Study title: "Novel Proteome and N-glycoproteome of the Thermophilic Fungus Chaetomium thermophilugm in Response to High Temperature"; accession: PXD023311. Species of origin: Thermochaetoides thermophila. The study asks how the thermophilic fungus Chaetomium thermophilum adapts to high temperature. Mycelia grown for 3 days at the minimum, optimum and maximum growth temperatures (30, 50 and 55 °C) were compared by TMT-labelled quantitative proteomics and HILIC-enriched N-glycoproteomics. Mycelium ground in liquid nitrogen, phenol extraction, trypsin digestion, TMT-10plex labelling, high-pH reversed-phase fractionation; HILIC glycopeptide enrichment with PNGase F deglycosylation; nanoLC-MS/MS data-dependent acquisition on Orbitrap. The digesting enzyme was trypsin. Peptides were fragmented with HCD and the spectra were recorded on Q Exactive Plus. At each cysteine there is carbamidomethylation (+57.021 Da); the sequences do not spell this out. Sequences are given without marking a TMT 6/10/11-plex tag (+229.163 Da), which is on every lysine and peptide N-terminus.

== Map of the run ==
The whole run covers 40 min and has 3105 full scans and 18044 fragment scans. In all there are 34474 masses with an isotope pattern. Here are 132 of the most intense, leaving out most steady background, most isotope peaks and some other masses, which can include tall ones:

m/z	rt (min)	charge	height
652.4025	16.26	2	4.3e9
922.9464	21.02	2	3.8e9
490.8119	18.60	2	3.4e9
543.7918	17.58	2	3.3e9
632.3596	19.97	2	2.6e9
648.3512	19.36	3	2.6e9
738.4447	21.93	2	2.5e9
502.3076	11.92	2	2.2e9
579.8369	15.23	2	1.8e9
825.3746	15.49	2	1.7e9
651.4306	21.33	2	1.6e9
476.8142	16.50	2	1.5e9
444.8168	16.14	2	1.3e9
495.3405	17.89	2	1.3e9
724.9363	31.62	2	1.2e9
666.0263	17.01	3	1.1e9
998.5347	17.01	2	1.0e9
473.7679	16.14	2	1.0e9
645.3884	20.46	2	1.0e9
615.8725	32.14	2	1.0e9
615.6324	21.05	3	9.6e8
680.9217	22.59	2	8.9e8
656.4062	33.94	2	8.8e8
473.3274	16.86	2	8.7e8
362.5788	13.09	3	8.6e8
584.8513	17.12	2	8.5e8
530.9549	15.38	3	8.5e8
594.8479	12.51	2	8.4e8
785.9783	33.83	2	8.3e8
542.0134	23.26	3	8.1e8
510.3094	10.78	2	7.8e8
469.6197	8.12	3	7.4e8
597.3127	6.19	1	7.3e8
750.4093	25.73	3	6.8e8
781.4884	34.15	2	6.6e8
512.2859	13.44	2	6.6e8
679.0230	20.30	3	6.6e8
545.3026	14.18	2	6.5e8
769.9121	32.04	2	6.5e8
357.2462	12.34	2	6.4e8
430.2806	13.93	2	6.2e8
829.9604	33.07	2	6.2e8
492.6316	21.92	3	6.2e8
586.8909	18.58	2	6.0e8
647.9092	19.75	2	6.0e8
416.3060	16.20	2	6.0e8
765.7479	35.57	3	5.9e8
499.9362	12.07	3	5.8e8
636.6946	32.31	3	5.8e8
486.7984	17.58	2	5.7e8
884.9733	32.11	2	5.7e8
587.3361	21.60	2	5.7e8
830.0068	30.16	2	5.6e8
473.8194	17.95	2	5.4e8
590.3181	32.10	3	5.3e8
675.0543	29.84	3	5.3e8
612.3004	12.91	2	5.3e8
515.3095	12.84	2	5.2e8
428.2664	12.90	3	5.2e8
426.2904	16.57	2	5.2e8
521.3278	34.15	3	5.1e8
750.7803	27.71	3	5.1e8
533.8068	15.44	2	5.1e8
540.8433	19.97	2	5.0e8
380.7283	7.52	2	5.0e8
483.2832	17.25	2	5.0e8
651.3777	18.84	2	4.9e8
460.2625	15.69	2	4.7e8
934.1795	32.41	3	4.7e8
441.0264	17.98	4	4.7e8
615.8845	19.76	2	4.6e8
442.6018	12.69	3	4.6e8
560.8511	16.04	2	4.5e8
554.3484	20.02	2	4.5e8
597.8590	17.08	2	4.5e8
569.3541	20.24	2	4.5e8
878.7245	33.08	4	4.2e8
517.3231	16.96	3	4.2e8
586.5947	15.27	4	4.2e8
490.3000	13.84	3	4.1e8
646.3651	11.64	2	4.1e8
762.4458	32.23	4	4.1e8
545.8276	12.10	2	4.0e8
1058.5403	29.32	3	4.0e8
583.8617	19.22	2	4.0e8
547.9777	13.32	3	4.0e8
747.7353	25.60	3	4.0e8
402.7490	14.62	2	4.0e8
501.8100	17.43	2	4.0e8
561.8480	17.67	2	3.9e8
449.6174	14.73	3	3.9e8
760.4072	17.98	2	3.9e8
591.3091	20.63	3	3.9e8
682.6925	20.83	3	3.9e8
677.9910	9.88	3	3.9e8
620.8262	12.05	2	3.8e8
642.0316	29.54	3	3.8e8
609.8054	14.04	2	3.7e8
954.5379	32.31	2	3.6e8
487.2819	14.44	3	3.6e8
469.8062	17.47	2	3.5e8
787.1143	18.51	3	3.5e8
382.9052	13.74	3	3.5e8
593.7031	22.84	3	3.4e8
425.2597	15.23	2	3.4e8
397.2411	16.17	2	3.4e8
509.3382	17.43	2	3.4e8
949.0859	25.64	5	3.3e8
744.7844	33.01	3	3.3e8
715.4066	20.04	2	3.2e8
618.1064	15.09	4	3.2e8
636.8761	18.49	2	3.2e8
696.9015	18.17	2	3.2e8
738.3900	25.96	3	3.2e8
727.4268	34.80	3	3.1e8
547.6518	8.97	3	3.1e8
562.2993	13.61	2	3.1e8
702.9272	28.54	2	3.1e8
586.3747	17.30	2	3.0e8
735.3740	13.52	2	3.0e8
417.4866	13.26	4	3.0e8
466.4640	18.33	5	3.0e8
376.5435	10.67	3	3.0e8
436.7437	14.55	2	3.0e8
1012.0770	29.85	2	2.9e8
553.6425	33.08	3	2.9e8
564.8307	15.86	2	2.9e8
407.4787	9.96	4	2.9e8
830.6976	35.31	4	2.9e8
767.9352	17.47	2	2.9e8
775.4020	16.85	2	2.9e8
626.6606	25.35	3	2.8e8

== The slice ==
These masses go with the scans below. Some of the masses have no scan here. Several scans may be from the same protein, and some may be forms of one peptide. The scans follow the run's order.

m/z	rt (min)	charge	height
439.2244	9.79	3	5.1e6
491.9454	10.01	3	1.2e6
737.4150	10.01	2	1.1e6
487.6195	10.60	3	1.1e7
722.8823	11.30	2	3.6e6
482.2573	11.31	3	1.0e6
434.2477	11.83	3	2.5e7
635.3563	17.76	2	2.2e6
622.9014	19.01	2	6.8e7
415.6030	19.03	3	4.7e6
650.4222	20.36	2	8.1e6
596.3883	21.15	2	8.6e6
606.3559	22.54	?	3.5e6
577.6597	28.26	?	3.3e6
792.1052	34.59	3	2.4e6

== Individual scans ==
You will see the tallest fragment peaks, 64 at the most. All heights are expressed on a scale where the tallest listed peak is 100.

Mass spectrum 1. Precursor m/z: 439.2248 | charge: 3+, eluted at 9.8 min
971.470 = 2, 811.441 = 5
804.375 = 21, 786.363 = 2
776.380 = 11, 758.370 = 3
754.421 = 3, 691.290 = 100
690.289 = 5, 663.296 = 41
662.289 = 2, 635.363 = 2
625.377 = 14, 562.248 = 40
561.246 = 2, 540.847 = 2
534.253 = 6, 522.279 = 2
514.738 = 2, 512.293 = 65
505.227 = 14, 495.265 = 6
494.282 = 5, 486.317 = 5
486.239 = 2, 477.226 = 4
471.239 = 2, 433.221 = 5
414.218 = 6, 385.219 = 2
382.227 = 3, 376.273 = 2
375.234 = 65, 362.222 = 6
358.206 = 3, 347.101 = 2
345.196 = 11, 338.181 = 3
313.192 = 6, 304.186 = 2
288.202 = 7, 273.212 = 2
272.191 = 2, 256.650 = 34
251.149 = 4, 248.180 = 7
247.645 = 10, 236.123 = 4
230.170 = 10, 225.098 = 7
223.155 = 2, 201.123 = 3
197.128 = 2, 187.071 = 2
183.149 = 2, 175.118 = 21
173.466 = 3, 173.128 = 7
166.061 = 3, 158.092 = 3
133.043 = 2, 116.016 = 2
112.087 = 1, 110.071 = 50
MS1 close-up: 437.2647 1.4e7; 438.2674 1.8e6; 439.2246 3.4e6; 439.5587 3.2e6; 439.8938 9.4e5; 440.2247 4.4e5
Assigned peaks: 691.290 (b4), 512.293 (y4), 375.234 (y3), 110.071 (imm H), 663.296 (a4), 562.248 (b3), 256.650 (y4^2), 175.118 (y1), 804.375 (b5), 505.227 (b2), 625.377 (y5), 776.380 (a5), 345.196 (b1), 247.645 (y4-H2O^2), 230.170 (cleaved tag), 288.202 (y2), 225.098 (internal HS), 173.128 (internal SI-CO), 534.253 (a3), 495.265 (y4-NH3), 313.192 (y5^2), 494.282 (y4-H2O), 433.221 (p-H2O^3), 811.441 (y7), 251.149 (internal IH), 201.123 (internal SI), 358.206 (y3-NH3), 158.092 (y1-NH3), 754.421 (y6), 338.181 (internal IHS), 133.043 (imm C(cam)), 187.071 (internal GE), 971.470 (y8), 304.186 (y5-H2O^2), 486.239 (y8^2), 347.101 (internal CGE), 786.363 (b5-H2O), 223.155 (internal IH-CO), 514.738 (b7^2), 112.087 (imm R-NH3)
Match: DCGEIHSIR - firm, 99%
From: U4/U6 snRNA-associated-splicing factor PRP24 (CTHT_0047040, G0S9S9, Chaetomium thermophilum)

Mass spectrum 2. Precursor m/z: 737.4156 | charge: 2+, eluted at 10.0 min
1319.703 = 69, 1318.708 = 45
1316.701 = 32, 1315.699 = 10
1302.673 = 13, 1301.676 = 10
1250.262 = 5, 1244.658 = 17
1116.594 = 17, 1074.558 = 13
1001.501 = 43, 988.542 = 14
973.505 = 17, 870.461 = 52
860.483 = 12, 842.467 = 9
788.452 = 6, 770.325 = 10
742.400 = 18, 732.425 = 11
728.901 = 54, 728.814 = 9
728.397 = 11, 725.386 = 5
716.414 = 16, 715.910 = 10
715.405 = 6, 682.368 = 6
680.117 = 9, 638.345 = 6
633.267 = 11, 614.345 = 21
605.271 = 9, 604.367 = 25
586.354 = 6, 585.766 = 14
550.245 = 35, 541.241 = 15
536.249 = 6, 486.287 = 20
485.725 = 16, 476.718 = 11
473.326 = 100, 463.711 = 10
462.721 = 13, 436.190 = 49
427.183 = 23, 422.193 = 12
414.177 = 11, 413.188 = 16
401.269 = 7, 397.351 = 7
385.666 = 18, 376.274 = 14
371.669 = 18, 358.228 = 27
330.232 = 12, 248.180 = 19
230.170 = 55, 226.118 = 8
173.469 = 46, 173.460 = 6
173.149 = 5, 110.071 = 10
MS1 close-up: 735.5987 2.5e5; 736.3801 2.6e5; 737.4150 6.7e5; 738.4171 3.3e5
Assigned peaks: 473.326 (y2), 230.170 (cleaved tag), 728.901 (p-NH3^2), 870.461 (b5), 1001.501 (b6), 358.228 (b1), 604.367 (y3), 614.345 (b3), 486.287 (b2), 742.400 (b4), 973.505 (a6), 1116.594 (y7), 988.542 (y6), 376.274 (y1), 860.483 (y5), 330.232 (a1), 732.425 (y4), 842.467 (a5), 586.354 (a3), 715.405 (y4-NH3)
Match: QQQQQMPK - firm, 99%
From: Mitochondrial thiamine pyrophosphate carrier 1 (CTHT_0045240, G0S9B6, Chaetomium thermophilum)

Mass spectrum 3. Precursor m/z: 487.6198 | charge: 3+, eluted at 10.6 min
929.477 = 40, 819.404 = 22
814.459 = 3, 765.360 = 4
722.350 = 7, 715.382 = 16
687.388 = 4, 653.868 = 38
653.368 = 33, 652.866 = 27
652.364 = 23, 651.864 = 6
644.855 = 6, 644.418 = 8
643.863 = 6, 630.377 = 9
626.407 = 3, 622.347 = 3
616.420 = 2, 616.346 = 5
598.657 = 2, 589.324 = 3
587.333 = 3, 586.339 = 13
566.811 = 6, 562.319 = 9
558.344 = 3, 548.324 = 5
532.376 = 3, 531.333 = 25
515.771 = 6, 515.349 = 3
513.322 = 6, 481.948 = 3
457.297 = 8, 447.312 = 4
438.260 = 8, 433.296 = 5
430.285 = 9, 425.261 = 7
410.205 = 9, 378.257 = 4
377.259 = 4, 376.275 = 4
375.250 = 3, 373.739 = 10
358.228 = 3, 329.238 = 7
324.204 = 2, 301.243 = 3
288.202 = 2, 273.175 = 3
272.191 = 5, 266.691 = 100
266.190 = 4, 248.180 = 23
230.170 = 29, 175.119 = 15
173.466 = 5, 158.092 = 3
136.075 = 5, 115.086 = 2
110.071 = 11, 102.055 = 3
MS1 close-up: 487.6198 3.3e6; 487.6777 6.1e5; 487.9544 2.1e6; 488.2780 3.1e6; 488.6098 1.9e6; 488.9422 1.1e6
Assigned peaks: 266.691 (y2^2), 929.477 (b6), 230.170 (cleaved tag), 715.382 (b4), 175.119 (y1), 586.339 (b3), 373.739 (y4^2), 630.377 (y3-NH3), 457.297 (b2), 438.260 (y5^2), 329.238 (b1), 566.811 (y7^2), 687.388 (a4), 301.243 (a1), 532.376 (y2), 515.349 (y2-NH3), 102.055 (imm E), 481.948 (p-NH3^3), 558.344 (a3), 158.092 (y1-NH3), 324.204 (y3^2)
Match: VQEEVDKR - firm, 99%
From: N-acetyltransferase domain-containing protein (CTHT_0074220, G0SI23, Chaetomium thermophilum)

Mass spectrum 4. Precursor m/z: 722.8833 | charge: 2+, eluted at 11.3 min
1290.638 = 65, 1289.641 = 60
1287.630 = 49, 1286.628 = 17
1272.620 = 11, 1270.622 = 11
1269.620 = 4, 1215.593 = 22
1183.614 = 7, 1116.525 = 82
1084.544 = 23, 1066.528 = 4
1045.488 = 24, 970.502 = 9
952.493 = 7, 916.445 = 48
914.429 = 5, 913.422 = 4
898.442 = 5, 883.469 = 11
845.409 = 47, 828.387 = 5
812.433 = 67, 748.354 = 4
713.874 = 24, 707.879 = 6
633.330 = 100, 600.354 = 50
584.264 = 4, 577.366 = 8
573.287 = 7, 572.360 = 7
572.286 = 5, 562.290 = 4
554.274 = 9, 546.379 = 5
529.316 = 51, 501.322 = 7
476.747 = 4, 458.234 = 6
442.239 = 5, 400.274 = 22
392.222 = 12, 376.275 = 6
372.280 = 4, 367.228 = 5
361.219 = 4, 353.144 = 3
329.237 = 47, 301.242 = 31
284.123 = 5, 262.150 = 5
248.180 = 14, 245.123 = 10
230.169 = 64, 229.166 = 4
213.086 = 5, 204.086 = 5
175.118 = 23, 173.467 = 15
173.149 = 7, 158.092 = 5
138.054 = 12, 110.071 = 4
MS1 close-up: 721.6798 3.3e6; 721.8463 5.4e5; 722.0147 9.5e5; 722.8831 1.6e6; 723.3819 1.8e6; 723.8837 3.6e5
Assigned peaks: 633.330 (y6), 1116.525 (y11), 812.433 (b6), 230.169 (cleaved tag), 529.316 (b3), 600.354 (b4), 916.445 (y9), 845.409 (y8), 329.237 (b1), 301.242 (a1), 713.874 (p-H2O^2), 1045.488 (y10), 175.118 (y1), 1084.544 (b9), 400.274 (b2), 883.469 (b7), 245.123 (y2-NH3), 970.502 (b8), 501.322 (a3), 952.493 (b8-H2O), 572.360 (a4), 1183.614 (b10), 458.234 (y4-NH3), 828.387 (y8-NH3), 213.086 (internal PD), 898.442 (y9-H2O), 284.123 (internal APD), 262.150 (y2), 158.092 (y1-NH3), 1066.528 (b9-H2O), 748.354 (y7), 584.264 (internal PDASNV), 372.280 (a2), 361.219 (y3), 562.290 (y5)
Match: VAEAPDASNVSR - firm, 99%
From: Uncharacterized protein (CTHT_0045760, G0S9G1, Chaetomium thermophilum)

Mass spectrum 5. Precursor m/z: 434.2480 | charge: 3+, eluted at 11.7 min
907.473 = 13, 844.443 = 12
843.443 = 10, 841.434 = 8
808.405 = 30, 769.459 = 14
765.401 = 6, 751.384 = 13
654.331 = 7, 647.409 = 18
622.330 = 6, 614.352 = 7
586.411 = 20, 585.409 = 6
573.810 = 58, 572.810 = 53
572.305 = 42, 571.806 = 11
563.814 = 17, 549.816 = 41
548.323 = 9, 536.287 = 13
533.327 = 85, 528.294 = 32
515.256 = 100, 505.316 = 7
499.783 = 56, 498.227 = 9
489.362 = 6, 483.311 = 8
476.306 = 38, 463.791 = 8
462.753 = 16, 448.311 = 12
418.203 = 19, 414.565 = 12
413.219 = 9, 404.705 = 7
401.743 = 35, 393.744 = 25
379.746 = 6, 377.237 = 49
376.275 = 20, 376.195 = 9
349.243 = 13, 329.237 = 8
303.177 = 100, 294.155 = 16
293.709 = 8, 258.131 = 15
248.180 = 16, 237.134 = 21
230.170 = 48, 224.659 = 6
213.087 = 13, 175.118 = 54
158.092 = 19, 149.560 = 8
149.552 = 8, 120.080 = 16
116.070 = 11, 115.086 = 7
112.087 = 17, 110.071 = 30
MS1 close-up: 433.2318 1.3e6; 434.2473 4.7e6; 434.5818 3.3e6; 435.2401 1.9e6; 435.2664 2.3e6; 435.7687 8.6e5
Assigned peaks: 303.177 (y3), 515.256 (y5), 533.327 (b3), 499.783 (b7^2), 175.118 (y1), 377.237 (b1), 230.170 (cleaved tag), 476.306 (b2), 528.294 (b8^2), 808.405 (y8-NH3), 393.744 (b5^2), 158.092 (y1-NH3), 418.203 (y4), 563.814 (b9^2), 112.087 (imm R-NH3), 120.080 (imm F), 462.753 (y9^2), 258.131 (y5^2), 769.459 (b5-NH3), 213.087 (internal PD), 751.384 (y7-NH3), 349.243 (a1), 907.473 (y9-NH3), 448.311 (a2), 413.219 (y8^2), 376.195 (y7-NH3^2), 498.227 (y5-NH3), 404.705 (y8-NH3^2), 654.331 (y6-NH3)
Match: FVGPRPDGAR - firm, 99%
From: Peptide hydrolase (CTHT_0068250, G0SH07, Chaetomium thermophilum)

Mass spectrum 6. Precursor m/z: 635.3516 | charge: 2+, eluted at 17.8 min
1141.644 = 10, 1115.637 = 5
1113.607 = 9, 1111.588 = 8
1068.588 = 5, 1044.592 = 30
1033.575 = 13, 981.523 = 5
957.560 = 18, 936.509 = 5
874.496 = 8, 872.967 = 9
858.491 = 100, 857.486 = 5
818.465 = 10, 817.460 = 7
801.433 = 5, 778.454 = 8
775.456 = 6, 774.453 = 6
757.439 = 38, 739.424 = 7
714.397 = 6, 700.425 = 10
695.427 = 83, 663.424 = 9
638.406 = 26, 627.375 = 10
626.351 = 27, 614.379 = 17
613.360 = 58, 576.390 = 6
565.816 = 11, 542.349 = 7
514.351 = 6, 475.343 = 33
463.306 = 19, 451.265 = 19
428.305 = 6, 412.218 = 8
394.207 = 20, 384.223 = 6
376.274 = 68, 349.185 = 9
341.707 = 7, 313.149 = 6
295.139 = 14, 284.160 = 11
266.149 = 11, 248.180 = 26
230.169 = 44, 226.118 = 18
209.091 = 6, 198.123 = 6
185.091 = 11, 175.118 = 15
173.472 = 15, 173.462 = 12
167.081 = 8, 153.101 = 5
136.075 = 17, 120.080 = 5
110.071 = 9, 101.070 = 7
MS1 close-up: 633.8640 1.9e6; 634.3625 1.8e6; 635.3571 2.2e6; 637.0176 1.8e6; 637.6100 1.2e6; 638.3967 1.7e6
Assigned peaks: none made
Match: no reliable match

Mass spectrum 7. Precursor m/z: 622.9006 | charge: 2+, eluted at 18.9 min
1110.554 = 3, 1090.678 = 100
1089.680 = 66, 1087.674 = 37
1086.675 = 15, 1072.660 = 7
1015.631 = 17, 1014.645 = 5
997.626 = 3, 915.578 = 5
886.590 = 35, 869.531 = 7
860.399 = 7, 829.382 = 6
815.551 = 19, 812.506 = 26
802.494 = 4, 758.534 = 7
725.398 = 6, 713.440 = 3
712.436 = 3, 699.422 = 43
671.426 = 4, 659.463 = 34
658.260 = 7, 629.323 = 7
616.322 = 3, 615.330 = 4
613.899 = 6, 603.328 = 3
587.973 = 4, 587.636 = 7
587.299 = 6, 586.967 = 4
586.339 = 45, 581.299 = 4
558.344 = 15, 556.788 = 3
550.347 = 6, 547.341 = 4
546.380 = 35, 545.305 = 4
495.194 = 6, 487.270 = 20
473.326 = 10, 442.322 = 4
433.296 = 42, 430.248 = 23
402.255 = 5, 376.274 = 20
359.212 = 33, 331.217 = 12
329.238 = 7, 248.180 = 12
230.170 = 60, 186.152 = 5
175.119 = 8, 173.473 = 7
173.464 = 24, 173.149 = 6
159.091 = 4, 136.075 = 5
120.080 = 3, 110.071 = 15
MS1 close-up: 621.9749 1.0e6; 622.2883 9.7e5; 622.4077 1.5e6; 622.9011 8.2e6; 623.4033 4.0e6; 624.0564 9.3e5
Assigned peaks: 230.170 (cleaved tag), 586.339 (b4), 699.422 (b5), 433.296 (y2), 546.380 (y3), 886.590 (y7), 659.463 (y4), 359.212 (b1), 812.506 (b6), 430.248 (b2), 487.270 (b3), 376.274 (y1), 815.551 (y6), 558.344 (a4), 331.217 (a1), 869.531 (b7), 758.534 (y5), 613.899 (p-H2O^2), 402.255 (a2), 671.426 (a5)
Match: EAGVIIGK - firm, 99%
From: K Homology domain-containing protein (CTHT_0025510, G0S5Z9, Chaetomium thermophilum)

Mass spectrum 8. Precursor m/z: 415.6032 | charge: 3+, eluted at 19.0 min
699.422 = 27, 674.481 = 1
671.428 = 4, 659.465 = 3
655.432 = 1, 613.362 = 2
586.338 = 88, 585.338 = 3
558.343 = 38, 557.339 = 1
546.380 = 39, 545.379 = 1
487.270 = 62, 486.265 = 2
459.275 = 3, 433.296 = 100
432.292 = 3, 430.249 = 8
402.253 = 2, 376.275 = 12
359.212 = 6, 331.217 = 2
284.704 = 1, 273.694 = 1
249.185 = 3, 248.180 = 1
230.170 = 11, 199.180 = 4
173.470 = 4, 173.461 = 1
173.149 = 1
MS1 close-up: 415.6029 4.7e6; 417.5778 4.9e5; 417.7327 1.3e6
Same neutral mass as scan 7, in a different charge state and at about the same time. Shared peaks include scan 7's b2, b3, b4, b5, y1, y2, y3 and y4.
Assigned peaks: 433.296 (y2), 586.338 (b4), 487.270 (b3), 546.380 (y3), 558.343 (a4), 699.422 (b5), 376.275 (y1), 230.170 (cleaved tag), 430.249 (b2), 359.212 (b1), 671.428 (a5), 459.275 (a3), 659.465 (y4), 331.217 (a1), 402.253 (a2), 273.694 (y3^2)
Match: EAGVIIGK - firm, 99%
From: K Homology domain-containing protein (CTHT_0025510, G0S5Z9, Chaetomium thermophilum)

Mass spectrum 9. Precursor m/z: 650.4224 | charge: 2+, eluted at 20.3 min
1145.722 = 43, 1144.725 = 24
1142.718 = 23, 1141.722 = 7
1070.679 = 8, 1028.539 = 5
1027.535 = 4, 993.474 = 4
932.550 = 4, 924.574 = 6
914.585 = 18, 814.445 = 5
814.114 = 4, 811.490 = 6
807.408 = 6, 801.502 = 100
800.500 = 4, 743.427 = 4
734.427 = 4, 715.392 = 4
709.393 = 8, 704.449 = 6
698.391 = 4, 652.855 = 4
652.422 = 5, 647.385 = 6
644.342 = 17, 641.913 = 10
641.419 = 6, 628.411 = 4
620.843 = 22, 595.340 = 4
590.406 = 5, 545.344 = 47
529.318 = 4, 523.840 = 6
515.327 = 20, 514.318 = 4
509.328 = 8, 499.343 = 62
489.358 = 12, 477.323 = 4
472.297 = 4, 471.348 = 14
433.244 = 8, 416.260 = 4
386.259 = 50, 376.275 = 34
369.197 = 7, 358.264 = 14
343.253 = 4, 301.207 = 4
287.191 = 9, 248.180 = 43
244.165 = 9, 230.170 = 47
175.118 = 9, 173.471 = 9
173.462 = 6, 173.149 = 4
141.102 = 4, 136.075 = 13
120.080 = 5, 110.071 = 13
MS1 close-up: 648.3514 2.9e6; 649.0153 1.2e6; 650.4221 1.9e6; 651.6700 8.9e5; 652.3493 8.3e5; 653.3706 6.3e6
Assigned peaks: 801.502 (y5), 499.343 (b3), 386.259 (b2), 230.170 (cleaved tag), 376.275 (y1), 914.585 (y6), 358.264 (a2), 471.348 (a3), 489.358 (y2), 641.913 (p-NH3^2), 287.191 (b1), 704.449 (y4), 924.574 (b7), 811.490 (b6), 641.419 (p-H2O^2), 590.406 (y3)
Match: GVIPNTLK - firm, 99%
From: Mitochondrial thiamine pyrophosphate carrier 1 (CTHT_0045240, G0S9B6, Chaetomium thermophilum)

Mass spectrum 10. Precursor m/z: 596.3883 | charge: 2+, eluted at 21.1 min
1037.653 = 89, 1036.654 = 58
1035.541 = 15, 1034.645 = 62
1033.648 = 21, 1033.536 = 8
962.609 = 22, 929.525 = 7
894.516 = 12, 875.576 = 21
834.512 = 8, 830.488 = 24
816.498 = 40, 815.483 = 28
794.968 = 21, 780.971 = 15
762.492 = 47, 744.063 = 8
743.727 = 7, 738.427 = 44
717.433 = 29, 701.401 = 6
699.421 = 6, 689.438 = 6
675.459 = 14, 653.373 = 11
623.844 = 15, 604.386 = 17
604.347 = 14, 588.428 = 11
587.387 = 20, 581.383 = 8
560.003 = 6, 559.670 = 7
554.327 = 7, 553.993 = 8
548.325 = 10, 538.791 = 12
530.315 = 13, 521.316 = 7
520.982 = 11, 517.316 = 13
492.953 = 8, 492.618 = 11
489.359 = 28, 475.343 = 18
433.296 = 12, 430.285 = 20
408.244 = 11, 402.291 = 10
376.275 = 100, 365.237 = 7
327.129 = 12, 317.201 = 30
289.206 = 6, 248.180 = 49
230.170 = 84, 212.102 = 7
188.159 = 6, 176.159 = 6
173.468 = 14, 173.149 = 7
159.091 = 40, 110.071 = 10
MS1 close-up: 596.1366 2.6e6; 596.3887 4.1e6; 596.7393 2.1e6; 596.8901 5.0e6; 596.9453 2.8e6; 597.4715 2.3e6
Assigned peaks: 376.275 (y1), 230.170 (cleaved tag), 762.492 (y5), 816.498 (b6), 317.201 (b1), 717.433 (b5), 875.576 (y6), 587.387 (p-H2O^2), 430.285 (b2), 475.343 (y2), 604.347 (b4), 675.459 (y4), 517.316 (b3), 588.428 (y3), 402.291 (a2), 689.438 (a5), 289.206 (a1), 699.421 (b5-H2O)
Match: SISSLVK - tentative, 50%; alternatively SLSSIVK - tentative, 50%
From: Peptide hydrolase (CTHT_0068250, G0SH07, Chaetomium thermophilum)

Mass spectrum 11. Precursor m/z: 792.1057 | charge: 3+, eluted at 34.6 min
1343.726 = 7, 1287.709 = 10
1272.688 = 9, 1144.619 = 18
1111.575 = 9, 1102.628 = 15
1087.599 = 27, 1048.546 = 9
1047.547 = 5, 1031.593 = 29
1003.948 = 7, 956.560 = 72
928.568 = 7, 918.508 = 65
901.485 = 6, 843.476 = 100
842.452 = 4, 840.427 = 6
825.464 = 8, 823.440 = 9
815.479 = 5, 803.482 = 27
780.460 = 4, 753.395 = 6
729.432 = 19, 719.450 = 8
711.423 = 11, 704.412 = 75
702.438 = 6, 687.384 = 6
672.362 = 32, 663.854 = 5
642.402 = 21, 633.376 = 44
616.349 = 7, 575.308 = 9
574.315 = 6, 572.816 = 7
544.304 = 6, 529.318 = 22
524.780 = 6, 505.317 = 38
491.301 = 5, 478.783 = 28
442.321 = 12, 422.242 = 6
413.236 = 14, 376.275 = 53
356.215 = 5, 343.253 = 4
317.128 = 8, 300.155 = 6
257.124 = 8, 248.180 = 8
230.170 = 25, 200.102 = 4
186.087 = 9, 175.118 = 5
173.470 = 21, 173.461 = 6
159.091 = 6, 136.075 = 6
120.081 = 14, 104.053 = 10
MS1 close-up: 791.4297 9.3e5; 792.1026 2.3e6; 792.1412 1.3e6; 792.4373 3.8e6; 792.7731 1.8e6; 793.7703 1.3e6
Assigned peaks: 843.476 (b6), 704.412 (y4), 956.560 (b7), 918.508 (y6), 376.275 (y1), 633.376 (y3), 505.317 (y2), 1031.593 (y7), 1087.599 (b8), 803.482 (y5), 230.170 (cleaved tag), 529.318 (b3), 642.402 (b4), 729.432 (b5), 1144.619 (b9), 1102.628 (y8), 711.423 (b5-H2O), 1287.709 (y10), 104.053 (imm M), 823.440 (y13^2), 1272.688 (b10), 186.087 (internal GQ), 825.464 (b6-H2O), 317.128 (internal MGQ), 257.124 (internal GQA), 928.568 (a7), 616.349 (y3-NH3), 1343.726 (b11), 901.485 (y6-NH3), 687.384 (y4-NH3), 300.155 (internal AID), 815.479 (a6), 200.102 (internal QA)
Match: ALDISNLMGQAIDVAQEK - firm, 99%
From: Vacuolar protein sorting-associated protein 54 (CTHT_0028560, G0S7R6, Chaetomium thermophilum)

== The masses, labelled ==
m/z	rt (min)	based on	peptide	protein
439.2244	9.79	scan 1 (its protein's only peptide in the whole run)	DCGEIHSIR	U4/U6 snRNA-associated-splicing factor PRP24 (G0S9S9) (rests on one peptide)
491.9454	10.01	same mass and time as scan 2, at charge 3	QQQQQMPK	Mitochondrial thiamine pyrophosphate carrier 1 (G0S9B6)
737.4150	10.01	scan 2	QQQQQMPK	Mitochondrial thiamine pyrophosphate carrier 1 (G0S9B6)
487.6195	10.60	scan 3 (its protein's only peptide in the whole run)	VQEEVDKR	N-acetyltransferase domain-containing protein (G0SI23) (rests on one peptide)
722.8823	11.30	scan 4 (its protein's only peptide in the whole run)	VAEAPDASNVSR	Uncharacterized protein (G0S9G1) (rests on one peptide)
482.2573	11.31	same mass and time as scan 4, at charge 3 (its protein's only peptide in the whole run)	VAEAPDASNVSR	Uncharacterized protein (G0S9G1) (rests on one peptide)
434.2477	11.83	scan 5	FVGPRPDGAR	Peptide hydrolase (G0SH07)
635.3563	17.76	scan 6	unknown	-
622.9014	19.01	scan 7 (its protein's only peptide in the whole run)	EAGVIIGK	K Homology domain-containing protein (G0S5Z9) (rests on one peptide)
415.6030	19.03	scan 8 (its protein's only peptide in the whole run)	EAGVIIGK	K Homology domain-containing protein (G0S5Z9) (rests on one peptide)
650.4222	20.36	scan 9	GVIPNTLK	Mitochondrial thiamine pyrophosphate carrier 1 (G0S9B6)
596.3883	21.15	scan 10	SISSLVK (I or L uncertain)	Peptide hydrolase (G0SH07)
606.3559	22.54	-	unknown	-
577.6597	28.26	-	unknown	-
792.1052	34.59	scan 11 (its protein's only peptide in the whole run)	ALDISNLMGQAIDVAQEK	Vacuolar protein sorting-associated protein 54 (G0S7R6) (rests on one peptide)

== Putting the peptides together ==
- Scans 2 and 9: 2 peptides of Mitochondrial thiamine pyrophosphate carrier 1 (CTHT_0045240, G0S9B6, Chaetomium thermophilum). These scans cover residues 29-36 and 316-323 of its 353 residues.
- Scans 5 and 10: 2 peptides of Peptide hydrolase (CTHT_0068250, G0SH07, Chaetomium thermophilum). These scans cover residues 362-371 and 683-689 of its 1039 residues.